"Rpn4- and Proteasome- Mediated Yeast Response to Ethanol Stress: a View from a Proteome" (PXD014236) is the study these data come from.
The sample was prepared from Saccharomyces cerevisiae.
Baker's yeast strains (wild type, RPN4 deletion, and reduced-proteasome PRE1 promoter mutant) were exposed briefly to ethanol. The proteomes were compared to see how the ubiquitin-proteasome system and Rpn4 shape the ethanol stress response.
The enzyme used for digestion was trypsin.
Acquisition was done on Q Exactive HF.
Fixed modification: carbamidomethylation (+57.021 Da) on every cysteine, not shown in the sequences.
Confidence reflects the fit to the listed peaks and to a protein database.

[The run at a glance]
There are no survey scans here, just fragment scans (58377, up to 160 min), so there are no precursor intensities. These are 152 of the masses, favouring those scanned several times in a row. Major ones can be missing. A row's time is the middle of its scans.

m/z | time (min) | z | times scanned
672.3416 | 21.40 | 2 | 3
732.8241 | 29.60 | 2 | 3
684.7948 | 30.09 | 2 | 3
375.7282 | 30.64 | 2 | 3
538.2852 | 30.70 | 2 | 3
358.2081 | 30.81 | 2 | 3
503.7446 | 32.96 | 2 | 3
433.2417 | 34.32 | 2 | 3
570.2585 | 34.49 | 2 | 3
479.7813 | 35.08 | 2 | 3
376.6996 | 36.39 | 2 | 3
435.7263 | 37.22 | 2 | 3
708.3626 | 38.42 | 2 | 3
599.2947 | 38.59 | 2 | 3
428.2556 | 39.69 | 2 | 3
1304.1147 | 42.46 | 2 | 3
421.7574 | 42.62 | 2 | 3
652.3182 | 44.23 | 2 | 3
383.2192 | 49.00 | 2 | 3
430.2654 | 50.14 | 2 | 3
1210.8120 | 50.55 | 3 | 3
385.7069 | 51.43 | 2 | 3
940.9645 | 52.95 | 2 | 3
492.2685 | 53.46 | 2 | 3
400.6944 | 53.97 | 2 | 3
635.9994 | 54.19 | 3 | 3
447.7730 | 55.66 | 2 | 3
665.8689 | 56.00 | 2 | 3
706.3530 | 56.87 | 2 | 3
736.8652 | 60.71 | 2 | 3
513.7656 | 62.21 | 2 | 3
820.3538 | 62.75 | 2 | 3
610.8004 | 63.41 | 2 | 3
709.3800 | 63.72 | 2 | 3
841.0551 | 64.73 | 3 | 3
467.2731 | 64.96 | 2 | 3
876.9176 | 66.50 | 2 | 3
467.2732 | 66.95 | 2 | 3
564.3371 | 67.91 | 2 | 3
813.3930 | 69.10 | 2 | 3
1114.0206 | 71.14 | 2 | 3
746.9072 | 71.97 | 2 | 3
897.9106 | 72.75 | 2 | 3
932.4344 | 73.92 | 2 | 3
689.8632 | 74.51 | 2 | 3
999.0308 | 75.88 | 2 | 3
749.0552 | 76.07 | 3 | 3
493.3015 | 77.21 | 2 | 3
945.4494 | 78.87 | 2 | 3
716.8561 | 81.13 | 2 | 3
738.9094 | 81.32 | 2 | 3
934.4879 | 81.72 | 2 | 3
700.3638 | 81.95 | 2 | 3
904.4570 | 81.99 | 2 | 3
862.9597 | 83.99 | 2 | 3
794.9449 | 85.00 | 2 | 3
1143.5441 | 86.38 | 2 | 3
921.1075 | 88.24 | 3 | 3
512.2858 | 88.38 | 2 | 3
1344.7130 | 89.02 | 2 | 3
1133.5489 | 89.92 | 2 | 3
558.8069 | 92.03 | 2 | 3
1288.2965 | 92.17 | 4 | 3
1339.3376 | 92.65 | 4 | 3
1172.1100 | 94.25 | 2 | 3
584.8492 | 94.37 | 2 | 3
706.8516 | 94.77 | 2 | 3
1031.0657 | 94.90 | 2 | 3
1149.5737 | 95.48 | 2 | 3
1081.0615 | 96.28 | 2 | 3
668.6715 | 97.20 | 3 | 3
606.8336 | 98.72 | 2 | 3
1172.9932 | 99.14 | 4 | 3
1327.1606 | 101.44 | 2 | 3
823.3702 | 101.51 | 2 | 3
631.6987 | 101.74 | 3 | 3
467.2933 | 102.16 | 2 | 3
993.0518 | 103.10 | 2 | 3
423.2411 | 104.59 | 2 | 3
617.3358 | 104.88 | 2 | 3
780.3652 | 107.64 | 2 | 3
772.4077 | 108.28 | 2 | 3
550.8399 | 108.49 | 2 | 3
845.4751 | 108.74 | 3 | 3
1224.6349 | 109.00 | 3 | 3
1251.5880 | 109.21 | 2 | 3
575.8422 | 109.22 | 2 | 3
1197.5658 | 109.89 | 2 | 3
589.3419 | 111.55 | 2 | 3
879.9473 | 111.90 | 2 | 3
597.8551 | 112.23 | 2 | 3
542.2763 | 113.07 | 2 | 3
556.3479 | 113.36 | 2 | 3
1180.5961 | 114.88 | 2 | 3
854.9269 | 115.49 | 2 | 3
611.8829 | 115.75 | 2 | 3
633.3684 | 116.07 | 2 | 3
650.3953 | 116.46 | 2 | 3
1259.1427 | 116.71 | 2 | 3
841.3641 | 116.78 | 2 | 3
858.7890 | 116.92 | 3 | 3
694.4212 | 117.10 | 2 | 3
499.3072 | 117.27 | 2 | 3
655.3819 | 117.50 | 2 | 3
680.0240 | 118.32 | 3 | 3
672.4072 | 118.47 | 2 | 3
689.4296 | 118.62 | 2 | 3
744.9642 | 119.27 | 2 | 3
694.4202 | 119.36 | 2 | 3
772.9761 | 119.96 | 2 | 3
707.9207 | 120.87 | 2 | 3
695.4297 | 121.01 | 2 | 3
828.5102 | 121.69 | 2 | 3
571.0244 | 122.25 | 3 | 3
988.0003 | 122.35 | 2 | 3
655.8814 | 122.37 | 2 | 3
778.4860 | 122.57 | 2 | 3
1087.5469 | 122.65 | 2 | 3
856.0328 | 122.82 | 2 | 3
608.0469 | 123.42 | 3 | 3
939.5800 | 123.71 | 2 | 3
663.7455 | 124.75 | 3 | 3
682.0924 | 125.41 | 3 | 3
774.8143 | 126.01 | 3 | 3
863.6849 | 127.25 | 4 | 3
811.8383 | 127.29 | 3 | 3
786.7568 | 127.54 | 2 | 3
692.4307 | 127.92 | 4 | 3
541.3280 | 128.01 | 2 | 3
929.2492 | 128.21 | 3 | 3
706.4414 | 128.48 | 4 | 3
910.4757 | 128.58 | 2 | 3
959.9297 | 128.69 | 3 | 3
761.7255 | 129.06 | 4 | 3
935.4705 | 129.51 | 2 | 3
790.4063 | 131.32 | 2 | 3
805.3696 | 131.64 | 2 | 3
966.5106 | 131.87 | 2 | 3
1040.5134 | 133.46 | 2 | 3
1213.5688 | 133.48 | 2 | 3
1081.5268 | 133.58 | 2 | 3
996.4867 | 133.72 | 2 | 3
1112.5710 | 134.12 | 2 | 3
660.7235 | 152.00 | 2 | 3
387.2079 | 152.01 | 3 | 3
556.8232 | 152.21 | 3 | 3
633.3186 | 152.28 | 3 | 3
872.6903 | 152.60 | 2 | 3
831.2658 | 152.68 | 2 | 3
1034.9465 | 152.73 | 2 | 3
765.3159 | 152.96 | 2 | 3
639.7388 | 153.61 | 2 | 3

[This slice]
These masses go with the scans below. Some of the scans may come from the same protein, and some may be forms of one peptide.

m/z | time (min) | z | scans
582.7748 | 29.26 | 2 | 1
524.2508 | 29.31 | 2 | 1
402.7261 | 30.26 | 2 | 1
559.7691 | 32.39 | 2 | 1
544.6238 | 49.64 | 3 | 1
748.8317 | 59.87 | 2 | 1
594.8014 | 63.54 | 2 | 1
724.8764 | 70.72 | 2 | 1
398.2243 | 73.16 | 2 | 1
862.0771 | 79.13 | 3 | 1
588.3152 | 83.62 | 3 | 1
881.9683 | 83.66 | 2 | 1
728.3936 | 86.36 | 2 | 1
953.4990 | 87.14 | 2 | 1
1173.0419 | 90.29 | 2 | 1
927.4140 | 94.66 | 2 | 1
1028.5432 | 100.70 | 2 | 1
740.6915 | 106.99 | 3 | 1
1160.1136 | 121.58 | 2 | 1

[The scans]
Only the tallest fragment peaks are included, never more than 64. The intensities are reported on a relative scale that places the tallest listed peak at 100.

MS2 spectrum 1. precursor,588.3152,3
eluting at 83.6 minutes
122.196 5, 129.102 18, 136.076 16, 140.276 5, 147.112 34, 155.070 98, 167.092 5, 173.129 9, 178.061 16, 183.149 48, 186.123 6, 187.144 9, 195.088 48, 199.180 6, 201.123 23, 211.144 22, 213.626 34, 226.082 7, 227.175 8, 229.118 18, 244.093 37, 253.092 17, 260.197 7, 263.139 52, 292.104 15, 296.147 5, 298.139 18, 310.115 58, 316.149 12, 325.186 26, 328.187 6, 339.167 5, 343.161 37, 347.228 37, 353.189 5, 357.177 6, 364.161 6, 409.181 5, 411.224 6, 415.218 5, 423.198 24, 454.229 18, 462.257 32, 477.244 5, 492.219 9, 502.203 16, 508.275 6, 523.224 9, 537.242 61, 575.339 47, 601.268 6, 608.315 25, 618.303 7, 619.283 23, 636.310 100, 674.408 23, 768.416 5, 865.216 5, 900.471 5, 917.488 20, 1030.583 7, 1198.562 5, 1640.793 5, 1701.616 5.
Proposed sequence: GHDLNVPLNEVIDSLK (0.99)
Identified fragments:
ion	m/z
y1-H2O+	129.102
y1+	147.112
a2+	167.092
int SL-CO	173.129
int PL-CO	183.149
b2+	195.088
int SL	201.123
int PL	211.144
int NE-H2O	226.082
int DL	229.118
int NE	244.093
int HD	253.092
y2+	260.197
b3-H2O+	292.104
int IDS-H2O	298.139
b3+	310.115
int IDS	316.149
int PLN	325.186
int VID	328.187
int LNE-H2O	339.167
int DLN	343.161
y3+	347.228
int LNE	357.177
b8-NH3++	415.218
b4+	423.198
int PLNE	454.229
y4+	462.257
b5+	537.242
y5+	575.339
a6+	608.315
b6-H2O+	618.303
b6-NH3+	619.283
b6+	636.310
y6+	674.408
y8-NH3+	900.471
y8+	917.488
y9+	1030.583

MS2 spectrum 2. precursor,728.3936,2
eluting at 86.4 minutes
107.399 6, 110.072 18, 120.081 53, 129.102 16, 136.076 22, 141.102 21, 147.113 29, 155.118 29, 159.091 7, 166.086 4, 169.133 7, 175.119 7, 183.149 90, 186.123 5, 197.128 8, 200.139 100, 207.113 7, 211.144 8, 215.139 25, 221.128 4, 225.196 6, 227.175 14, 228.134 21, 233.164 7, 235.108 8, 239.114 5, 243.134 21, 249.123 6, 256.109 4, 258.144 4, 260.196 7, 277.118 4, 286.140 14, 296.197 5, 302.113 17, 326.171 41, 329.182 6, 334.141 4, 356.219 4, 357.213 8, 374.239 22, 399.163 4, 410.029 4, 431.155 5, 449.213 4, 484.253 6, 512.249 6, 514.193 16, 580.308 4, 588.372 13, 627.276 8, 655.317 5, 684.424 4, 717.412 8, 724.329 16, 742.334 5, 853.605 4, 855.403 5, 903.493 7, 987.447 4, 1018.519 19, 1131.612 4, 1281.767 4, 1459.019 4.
Proposed sequence: NIPIDWETINIK (0.99)
Identified fragments:
ion	m/z
y1-H2O+	129.102
y1+	147.113
imm W	159.091
a2+	200.139
b2+	228.134
y2+	260.196
int PID	326.171
int TIN	329.182
y3-NH3+	357.213
y3+	374.239
int DWE	431.155
int PIDW	512.249
y5+	588.372
y6+	717.412
int PIDWET	742.334
y7+	903.493
y8+	1018.519
y9+	1131.612

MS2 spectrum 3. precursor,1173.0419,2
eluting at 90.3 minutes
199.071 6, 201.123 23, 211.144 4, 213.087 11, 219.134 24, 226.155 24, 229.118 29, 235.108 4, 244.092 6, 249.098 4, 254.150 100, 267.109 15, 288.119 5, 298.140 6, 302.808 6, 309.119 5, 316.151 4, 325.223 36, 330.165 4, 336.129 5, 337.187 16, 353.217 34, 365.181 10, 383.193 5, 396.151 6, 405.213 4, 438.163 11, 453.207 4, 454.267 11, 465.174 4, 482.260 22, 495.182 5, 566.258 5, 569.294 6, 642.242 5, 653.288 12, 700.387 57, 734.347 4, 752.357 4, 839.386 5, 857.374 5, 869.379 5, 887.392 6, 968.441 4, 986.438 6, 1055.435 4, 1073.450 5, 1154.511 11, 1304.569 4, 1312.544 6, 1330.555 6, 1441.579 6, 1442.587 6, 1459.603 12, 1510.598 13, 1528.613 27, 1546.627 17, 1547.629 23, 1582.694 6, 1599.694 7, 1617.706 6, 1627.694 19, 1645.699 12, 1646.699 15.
Proposed sequence: ENTEGEFSGLEHESVPGVVESL (0.90)
Identified fragments:
ion	m/z
y2-H2O+	201.123
y2+	219.134
b2+	244.092
int VPG	254.150
int TEG	288.119
int ESV-H2O	298.140
int ESV	316.151
y3-H2O+	330.165
int VPGV	353.217
int EHE	396.151
int FSGL	405.213
int HESV	453.207
int PGVVE	482.260
int PGVVES	569.294
b6-H2O+	642.242
y7+	700.387
b12-H2O+	1312.544
b12+	1330.555
b13-H2O+	1441.579
b13-H2O+ isotope	1442.587
b13+	1459.603
b14-H2O+	1528.613
b14+	1546.627
b14+ isotope	1547.629
a15+	1617.706
b15-H2O+	1627.694
b15+	1645.699
b15+ isotope	1646.699

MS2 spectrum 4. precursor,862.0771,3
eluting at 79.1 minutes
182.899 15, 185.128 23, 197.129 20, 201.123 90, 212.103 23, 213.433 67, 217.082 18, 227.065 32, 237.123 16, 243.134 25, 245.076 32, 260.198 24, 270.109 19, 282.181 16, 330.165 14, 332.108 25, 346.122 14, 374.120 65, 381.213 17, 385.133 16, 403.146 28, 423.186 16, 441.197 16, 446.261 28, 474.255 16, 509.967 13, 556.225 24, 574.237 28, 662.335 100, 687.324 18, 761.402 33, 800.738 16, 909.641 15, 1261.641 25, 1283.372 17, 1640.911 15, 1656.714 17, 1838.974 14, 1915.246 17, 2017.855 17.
Proposed sequence: SIEDEILKGDDGETGYTVSEDALK (0.90)
Identified fragments:
ion	m/z
b2+	201.123
y2+	260.198
b3+	330.165
int SED	332.108
int EDE	374.120
y7++	381.213
int DGET	403.146
int TGYT	423.186
y4+	446.261
b5-H2O+	556.225
b5+	574.237
y6+	662.335
b6+	687.324
y7+	761.402
y16+	1656.714

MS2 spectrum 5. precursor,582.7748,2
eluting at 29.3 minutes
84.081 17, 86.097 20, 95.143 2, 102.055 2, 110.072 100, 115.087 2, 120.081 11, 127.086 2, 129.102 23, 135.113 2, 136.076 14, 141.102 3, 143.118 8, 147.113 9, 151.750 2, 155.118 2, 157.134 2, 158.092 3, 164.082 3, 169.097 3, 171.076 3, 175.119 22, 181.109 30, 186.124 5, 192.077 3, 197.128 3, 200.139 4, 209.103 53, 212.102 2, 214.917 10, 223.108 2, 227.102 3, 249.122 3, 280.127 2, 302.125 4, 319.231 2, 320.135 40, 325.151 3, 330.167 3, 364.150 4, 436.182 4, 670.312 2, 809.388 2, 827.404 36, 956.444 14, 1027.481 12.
Proposed sequence: HAEPSGTFYR (0.80); or other (0.20)
Identified fragments:
ion	m/z
imm E	102.055
imm H	110.072
imm F	120.081
imm Y	136.076
y1-NH3+	158.092
y1+	175.119
a2+	181.109
b2+	209.103
int EP	227.102
int TF	249.122
b3-H2O+	320.135
y7-H2O+	809.388
y7+	827.404
y8+	956.444
y9+	1027.481

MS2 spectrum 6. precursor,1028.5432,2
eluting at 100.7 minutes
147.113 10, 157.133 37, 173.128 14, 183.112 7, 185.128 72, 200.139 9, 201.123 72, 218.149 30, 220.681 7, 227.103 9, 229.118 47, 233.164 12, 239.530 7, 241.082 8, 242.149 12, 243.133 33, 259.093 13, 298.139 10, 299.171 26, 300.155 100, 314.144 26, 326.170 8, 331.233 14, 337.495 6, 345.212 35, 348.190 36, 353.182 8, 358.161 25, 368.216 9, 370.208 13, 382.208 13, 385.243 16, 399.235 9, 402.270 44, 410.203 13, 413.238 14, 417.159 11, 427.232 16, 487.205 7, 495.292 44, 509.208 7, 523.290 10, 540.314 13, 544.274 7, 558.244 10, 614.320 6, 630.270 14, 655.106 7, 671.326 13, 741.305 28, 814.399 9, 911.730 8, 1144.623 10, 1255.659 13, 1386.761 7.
Proposed sequence: ALDLEELQDTDLNAIALAK (0.99)
Identified fragments:
ion	m/z
y1+	147.113
a2+	157.133
b2+	185.128
y2-H2O+	200.139
y2-NH3+	201.123
y2+	218.149
int LD	229.118
int EE-H2O	241.082
int LQ	242.149
int LE	243.133
int EE	259.093
int LNA	299.171
b3+	300.155
y3+	331.233
int DLE	358.161
int NAIA	370.208
y4-NH3+	385.243
y4+	402.270
b4+	413.238
int DLEE	487.205
b6+	671.326
y11+	1144.623
y12-NH3+	1255.659

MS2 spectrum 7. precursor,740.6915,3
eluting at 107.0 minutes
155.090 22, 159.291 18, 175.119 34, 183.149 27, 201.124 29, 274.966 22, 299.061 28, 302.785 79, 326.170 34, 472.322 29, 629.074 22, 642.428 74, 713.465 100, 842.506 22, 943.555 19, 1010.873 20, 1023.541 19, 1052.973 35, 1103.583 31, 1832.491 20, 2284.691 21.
Proposed sequence: DDLSGADIQAMCTEAGLLALR (0.90)
Identified fragments:
ion	m/z
y1+	175.119
int LS	201.124
y4+	472.322
y6+	642.428
y7+	713.465
y8+	842.506
y9+	943.555
y10+	1103.583

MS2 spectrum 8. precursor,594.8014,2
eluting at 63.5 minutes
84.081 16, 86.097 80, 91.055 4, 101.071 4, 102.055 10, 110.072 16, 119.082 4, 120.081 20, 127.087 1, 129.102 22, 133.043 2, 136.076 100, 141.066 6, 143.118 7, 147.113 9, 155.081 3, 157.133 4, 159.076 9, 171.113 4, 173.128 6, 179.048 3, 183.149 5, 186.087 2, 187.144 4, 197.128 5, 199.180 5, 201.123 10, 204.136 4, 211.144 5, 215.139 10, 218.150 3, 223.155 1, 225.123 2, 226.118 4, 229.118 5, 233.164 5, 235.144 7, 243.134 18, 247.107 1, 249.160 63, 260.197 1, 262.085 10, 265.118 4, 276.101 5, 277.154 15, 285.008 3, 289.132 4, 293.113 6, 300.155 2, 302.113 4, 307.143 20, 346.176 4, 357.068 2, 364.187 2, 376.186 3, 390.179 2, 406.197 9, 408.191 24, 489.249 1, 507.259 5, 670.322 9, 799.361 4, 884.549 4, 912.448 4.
Proposed sequence: YILEYVTCK (0.99)
Identified fragments:
ion	m/z
imm K-NH3	84.081
imm L/I	86.097
imm E	102.055
y1-H2O+	129.102
imm C(cam)	133.043
imm Y	136.076
y1+	147.113
int VT-CO	173.128
int VT	201.123
int LE-CO	215.139
int LE-H2O	225.123
int LE	243.134
a2+	249.160
int TC	262.085
int EY-CO	265.118
b2+	277.154
y2-H2O+	289.132
int EY	293.113
y2+	307.143
int YVT-H2O	346.176
int YVT	364.187
y3-H2O+	390.179
int LEY	406.197
y3+	408.191
y4-H2O+	489.249
y4+	507.259
y5+	670.322
y6+	799.361
y7+	912.448

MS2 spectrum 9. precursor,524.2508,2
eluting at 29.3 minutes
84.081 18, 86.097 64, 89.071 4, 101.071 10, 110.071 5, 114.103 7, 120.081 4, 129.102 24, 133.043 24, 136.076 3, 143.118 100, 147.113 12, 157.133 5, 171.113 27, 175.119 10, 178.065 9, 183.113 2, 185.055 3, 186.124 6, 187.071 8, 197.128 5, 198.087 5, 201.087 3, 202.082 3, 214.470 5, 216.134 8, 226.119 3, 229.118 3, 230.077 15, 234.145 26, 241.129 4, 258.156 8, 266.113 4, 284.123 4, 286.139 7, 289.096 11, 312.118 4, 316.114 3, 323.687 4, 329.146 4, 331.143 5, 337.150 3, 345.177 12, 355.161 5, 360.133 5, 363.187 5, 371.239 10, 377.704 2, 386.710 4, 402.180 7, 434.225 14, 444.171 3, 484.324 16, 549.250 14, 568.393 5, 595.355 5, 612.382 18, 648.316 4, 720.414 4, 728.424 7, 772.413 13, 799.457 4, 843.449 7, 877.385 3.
Proposed sequence: GLDNVDAESK (0.99)
Identified fragments:
ion	m/z
imm K-NH3	84.081
imm L/I	86.097
y1-H2O+	129.102
a2+	143.118
y1+	147.113
b2+	171.113
int DA	187.071
int AE	201.087
int DN-CO	202.082
y2-H2O+	216.134
int LD	229.118
int DN	230.077
y2+	234.145
b3+	286.139
int DAE	316.114
int DNV	329.146
y3-H2O+	345.177
y3+	363.187
y4+	434.225
int DNVD	444.171
y5+	549.250
y6+	648.316
y8+	877.385

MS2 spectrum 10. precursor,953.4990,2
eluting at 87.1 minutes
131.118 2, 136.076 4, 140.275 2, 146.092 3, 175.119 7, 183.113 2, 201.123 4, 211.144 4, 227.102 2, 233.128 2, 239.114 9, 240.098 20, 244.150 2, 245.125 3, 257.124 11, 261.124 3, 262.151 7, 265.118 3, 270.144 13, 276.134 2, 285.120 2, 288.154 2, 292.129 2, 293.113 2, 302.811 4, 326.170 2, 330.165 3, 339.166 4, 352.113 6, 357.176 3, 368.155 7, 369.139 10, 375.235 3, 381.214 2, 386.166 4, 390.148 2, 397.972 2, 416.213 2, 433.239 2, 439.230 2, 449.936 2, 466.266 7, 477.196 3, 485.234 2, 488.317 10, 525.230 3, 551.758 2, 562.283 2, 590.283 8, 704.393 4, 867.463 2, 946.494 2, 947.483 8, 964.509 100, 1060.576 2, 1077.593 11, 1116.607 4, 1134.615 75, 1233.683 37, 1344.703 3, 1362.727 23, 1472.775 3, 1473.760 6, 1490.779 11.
Proposed sequence: SSIQQEVGLPYSELLSR (0.99)
Identified fragments:
ion	m/z
imm Y	136.076
y1+	175.119
int SI-H2O	183.113
int SI	201.123
int LP	211.144
int PY-CO	233.128
y2-NH3+	245.125
int QQ	257.124
int PY	261.124
y2+	262.151
b3-H2O+	270.144
b3+	288.154
int SEL	330.165
int QEV-H2O	339.166
int QEV	357.176
int QQE-H2O	368.155
y3+	375.235
int QQE	386.166
b4+	416.213
int PYSE	477.196
int QQEV	485.234
y4+	488.317
int PYSEL	590.283
y6+	704.393
y7+	867.463
y8-H2O+	946.494
y8-NH3+	947.483
y8+	964.509
y9-NH3+	1060.576
y9+	1077.593
y10-H2O+	1116.607
y10+	1134.615
y11+	1233.683
y12-H2O+	1344.703
y12+	1362.727
y13-H2O+	1472.775
y13-NH3+	1473.760
y13+	1490.779

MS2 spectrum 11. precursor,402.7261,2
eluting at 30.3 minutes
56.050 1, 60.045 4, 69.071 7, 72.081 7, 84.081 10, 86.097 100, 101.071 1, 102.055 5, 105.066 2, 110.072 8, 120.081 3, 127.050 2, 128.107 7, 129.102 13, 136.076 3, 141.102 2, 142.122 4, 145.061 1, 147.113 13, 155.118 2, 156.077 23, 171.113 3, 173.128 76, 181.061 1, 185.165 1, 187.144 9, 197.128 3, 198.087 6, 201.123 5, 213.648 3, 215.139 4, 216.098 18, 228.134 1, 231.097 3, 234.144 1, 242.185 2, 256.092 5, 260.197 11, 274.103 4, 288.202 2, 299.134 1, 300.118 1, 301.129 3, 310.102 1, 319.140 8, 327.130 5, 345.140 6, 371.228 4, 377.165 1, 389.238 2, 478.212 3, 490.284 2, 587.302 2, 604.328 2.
Proposed sequence: SINTELK (0.80); or other (0.20)
Identified fragments:
ion	m/z
a1+	60.045
imm K-NH3	84.081
imm L/I	86.097
imm E	102.055
y1-H2O+	129.102
y1+	147.113
a2+	173.128
int NT-H2O	198.087
b2+	201.123
int NT	216.098
int IN	228.134
int TE	231.097
y2-H2O+	242.185
y2+	260.197
int NTE-H2O	327.130
int NTE	345.140
y3-H2O+	371.228
y3+	389.238
y4+	490.284
y5-NH3+	587.302
y5+	604.328

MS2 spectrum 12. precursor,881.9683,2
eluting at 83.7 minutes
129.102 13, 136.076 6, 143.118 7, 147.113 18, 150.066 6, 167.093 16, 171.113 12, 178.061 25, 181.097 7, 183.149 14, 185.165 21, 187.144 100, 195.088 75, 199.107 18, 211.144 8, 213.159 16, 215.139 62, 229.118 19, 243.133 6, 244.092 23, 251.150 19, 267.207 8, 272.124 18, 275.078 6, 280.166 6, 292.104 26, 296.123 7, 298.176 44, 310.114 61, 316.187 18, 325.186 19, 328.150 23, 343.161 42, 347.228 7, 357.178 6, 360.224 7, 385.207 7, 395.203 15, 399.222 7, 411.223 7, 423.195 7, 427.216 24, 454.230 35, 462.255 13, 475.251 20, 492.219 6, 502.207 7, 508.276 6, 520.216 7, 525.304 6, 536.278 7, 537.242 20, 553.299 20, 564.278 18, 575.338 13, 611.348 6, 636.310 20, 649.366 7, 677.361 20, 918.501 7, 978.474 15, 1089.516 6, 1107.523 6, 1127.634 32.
Same neutral mass as scan 1, at another charge and at about the same time. Shared peaks include scan 1's b3+, b4+, b5+, b6+, y1+, y3+, y4+ and y5+.
Proposed sequence: GHDLNVPLNEVIDSLK (0.99)
Identified fragments:
ion	m/z
y1-H2O+	129.102
y1+	147.113
a2+	167.093
b2+	195.088
b3-H2O+	292.104
b3+	310.114
int PLN	325.186
int DLN	343.161
y3+	347.228
int LNE	357.178
a4+	395.203
b4+	423.195
int PLNE	454.230
y4+	462.255
b5-NH3+	520.216
b5+	537.242
int PLNEV	553.299
y5+	575.338
b6+	636.310
y10+	1127.634

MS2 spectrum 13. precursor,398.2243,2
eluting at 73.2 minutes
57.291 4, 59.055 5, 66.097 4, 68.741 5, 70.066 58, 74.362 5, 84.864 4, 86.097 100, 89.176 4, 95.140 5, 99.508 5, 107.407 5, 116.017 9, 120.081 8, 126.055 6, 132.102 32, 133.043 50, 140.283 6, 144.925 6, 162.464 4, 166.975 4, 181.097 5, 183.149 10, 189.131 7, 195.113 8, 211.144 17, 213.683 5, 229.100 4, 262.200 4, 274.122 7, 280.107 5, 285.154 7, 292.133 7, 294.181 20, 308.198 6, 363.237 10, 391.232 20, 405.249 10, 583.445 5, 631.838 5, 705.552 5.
Proposed sequence: IPPPVCL (0.95)
Identified fragments:
ion	m/z
imm P	70.066
imm L/I	86.097
y1+	132.102
imm C(cam)	133.043
a2+	183.149
int PP	195.113
b2+	211.144
y2-H2O+	274.122
y2+	292.133
int PPV	294.181
b3+	308.198
int PPPV	391.232
b4+	405.249

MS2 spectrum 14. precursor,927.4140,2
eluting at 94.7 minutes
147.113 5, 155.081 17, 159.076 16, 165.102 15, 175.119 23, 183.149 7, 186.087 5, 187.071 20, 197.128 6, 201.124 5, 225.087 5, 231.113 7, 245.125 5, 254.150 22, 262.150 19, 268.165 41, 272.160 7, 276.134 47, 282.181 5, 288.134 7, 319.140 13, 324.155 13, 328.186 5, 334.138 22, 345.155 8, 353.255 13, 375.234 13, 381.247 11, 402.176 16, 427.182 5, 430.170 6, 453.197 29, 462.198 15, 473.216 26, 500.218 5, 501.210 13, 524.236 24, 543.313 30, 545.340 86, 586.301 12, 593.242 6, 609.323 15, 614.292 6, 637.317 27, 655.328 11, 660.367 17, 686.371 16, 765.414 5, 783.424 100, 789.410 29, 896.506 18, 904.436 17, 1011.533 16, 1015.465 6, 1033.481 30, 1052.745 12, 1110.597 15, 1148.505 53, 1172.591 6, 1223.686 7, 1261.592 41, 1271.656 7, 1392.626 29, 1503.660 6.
Proposed sequence: DAFQMLDEDEDGLISR (0.99)
Identified fragments:
ion	m/z
a2+	159.076
y1+	175.119
b2+	187.071
y2-NH3+	245.125
y2+	262.150
b3+	334.138
y3+	375.234
b4+	462.198
y5+	545.340
b5+	593.242
y6+	660.367
y7+	789.410
y8+	904.436
y9-H2O+	1015.465
y9+	1033.481
y10+	1148.505
y11+	1261.592
y12+	1392.626
y13-NH3+	1503.660

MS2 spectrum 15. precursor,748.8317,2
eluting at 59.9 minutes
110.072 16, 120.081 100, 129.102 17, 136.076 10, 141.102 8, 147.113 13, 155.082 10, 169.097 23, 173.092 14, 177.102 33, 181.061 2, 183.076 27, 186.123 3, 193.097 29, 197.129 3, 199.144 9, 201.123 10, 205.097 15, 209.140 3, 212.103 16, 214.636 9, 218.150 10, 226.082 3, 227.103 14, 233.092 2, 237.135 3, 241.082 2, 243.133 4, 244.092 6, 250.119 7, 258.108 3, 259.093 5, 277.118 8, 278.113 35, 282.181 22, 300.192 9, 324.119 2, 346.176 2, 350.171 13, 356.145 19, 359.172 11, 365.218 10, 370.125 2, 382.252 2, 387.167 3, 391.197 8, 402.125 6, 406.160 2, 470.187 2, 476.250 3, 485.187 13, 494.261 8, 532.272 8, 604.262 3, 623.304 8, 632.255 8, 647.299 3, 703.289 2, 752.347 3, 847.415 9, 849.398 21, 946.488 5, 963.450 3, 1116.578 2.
Proposed sequence: EAGFENPEEEFAK (0.99)
Identified fragments:
ion	m/z
imm F	120.081
y1-H2O+	129.102
y1+	147.113
a2+	173.092
b2-H2O+	183.076
y2-NH3+	201.123
y2+	218.150
b3+	258.108
int PEE	356.145
y3+	365.218
b4-H2O+	387.167
int EEF	406.160
int ENPE	470.187
y4-H2O+	476.250
int PEEE	485.187
y4+	494.261
y5+	623.304
int PEEEF	632.255
int PEEEFA	703.289
y6+	752.347
y7+	849.398
y8+	963.450

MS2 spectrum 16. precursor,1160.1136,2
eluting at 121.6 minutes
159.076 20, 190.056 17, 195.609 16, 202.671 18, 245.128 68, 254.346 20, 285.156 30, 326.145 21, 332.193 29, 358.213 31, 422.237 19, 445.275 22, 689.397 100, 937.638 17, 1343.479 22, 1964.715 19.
Proposed sequence: LGNISIVDALLDYGADPFIANK (0.60); or other (0.40)
Identified fragments:
ion	m/z
b3+	285.156
y3+	332.193
int PFI	358.213
y4+	445.275
y6+	689.397

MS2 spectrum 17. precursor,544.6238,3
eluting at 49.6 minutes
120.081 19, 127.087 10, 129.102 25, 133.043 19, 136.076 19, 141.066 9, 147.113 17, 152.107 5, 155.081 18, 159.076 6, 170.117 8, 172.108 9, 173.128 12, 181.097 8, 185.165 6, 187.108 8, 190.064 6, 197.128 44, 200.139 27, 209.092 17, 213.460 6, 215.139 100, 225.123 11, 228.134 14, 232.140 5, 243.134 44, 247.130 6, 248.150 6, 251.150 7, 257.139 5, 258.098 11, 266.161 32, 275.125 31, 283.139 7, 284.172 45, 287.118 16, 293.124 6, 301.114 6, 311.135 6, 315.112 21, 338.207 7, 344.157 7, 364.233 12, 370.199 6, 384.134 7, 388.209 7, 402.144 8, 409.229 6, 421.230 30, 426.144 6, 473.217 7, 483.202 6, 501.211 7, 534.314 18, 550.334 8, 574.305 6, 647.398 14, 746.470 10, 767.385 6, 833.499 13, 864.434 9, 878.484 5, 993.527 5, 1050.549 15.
Proposed sequence: ELLEPGCSVLLHHK (0.99)
Identified fragments:
ion	m/z
y1-H2O+	129.102
imm C(cam)	133.043
y1+	147.113
a2+	215.139
b2-H2O+	225.123
b2+	243.134
y2-H2O+	266.161
y2+	284.172
int PGC	315.112
b3-H2O+	338.207
int LLH	364.233
int LHH	388.209
int PGCS	402.144
y3+	421.230
int PGCSV	501.211
y4+	534.314
y10++	574.305
y5+	647.398
y6+	746.470
y7+	833.499
y8+	993.527
y9+	1050.549

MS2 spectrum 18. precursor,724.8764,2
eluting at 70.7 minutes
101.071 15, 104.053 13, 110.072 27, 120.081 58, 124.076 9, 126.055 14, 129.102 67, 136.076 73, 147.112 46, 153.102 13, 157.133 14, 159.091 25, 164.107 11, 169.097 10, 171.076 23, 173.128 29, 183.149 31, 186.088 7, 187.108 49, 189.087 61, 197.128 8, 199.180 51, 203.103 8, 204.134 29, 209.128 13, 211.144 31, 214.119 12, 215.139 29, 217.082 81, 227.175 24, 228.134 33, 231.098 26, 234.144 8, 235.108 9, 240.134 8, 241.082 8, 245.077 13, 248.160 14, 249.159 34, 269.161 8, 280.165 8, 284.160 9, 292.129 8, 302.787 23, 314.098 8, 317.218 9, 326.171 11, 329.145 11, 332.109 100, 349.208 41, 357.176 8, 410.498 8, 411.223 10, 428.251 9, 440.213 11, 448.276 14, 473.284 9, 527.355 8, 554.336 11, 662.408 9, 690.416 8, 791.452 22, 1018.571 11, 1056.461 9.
Proposed sequence: SEDVNLETLVTTK (0.99)
Identified fragments:
ion	m/z
y1-H2O+	129.102
y1+	147.112
a2+	189.087
b2+	217.082
y2+	248.160
b3-H2O+	314.098
int DVN	329.145
b3+	332.109
y3+	349.208
int NLE	357.176
y4+	448.276
y6+	662.408
y7+	791.452
y9+	1018.571

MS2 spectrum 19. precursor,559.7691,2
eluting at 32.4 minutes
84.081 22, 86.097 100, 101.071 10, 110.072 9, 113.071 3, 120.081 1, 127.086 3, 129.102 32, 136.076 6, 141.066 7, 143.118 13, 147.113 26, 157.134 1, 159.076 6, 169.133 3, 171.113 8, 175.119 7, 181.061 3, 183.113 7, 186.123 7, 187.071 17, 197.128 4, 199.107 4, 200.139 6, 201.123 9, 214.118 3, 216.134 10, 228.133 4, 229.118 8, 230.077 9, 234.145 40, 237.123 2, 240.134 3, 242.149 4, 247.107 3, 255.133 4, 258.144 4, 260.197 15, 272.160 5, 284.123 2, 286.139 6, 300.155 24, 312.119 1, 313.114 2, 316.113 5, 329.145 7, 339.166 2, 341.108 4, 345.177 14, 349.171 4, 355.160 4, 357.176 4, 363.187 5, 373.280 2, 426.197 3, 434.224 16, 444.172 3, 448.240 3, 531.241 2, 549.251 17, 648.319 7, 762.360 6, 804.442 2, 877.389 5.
Compared with scan 9, the neutral mass is about 71.04 Da heavier. Shared peaks include scan 9's y1+, y2+, y3+, y4+, y5+, y6+ and y8+. Moved by the same mass: scan 9's b2+ to 242.149 (b3+ here), b3+ to 357.176 (b4+ here).
Proposed sequence: AGLDNVDAESK (0.99)
Identified fragments:
ion	m/z
imm K-NH3	84.081
imm L/I	86.097
a2+	101.071
y1-H2O+	129.102
int GL-CO	143.118
y1+	147.113
int DA-CO	159.076
int GL	171.113
int NV-CO	186.123
int DA	187.071
int LD-CO	201.123
int NV	214.118
y2-H2O+	216.134
int LD	229.118
int DN	230.077
y2+	234.145
b3+	242.149
int GLD	286.139
int DAE	316.113
int DNV	329.145
b4-H2O+	339.166
y3-H2O+	345.177
b4+	357.176
y3+	363.187
y4+	434.224
int DNVD	444.172
y5-H2O+	531.241
y5+	549.251
y6+	648.319
y7+	762.360
y8+	877.389

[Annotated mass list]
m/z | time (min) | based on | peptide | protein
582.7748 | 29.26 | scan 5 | HAEPSGTFYR (uncertain) | PUP2, if the peptide is right
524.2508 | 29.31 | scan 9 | GLDNVDAESK | SUI3
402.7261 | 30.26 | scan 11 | SINTELK (uncertain) | SUI3, if the peptide is right
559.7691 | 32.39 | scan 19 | AGLDNVDAESK | SUI3
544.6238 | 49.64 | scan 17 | ELLEPGCSVLLHHK | RPT2
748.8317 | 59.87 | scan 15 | EAGFENPEEEFAK | MLC2
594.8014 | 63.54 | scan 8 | YILEYVTCK | SUI3
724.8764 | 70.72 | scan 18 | SEDVNLETLVTTK | RPT2
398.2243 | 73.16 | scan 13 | IPPPVCL | SUI3
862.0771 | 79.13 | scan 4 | SIEDEILKGDDGETGYTVSEDALK | DBP10
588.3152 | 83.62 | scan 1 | GHDLNVPLNEVIDSLK | MLC2
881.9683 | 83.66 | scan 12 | GHDLNVPLNEVIDSLK | MLC2
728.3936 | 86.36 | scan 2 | NIPIDWETINIK | IDH1
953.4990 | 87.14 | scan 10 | SSIQQEVGLPYSELLSR | SUI3
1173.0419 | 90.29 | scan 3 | ENTEGEFSGLEHESVPGVVESL | IDH1
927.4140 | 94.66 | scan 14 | DAFQMLDEDEDGLISR | MLC2
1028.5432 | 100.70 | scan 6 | ALDLEELQDTDLNAIALAK | HAM1
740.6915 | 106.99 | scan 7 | DDLSGADIQAMCTEAGLLALR | RPT2
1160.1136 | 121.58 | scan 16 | LGNISIVDALLDYGADPFIANK (uncertain) | SWI6, if the peptide is right

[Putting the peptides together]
- Scans 1, 12, 14 and 15: 3 peptides of Myosin light chain 2 (MLC2, Q06580). These scans cover residues 22-37 and 107-135 of its 163 residues.
- Scans 2 and 3: 2 peptides of Isocitrate dehydrogenase [NAD] subunit 1, mitochondrial (IDH1, P28834). These scans cover residues 55-66 and 141-162 of its 360 residues.
- Scans 7, 17 and 18: 3 peptides of 26S proteasome regulatory subunit 4 homolog (RPT2, P40327). These scans cover residues 139-152 and 372-405 of its 437 residues.
- Scans 8, 9, 10, 13 and 19: 5 peptides of Eukaryotic translation initiation factor 2 subunit beta (SUI3, P09064). These scans cover residues 103-113, 121-137, 160-166 and 229-237 of its 285 residues. Scan 11 may belong here too.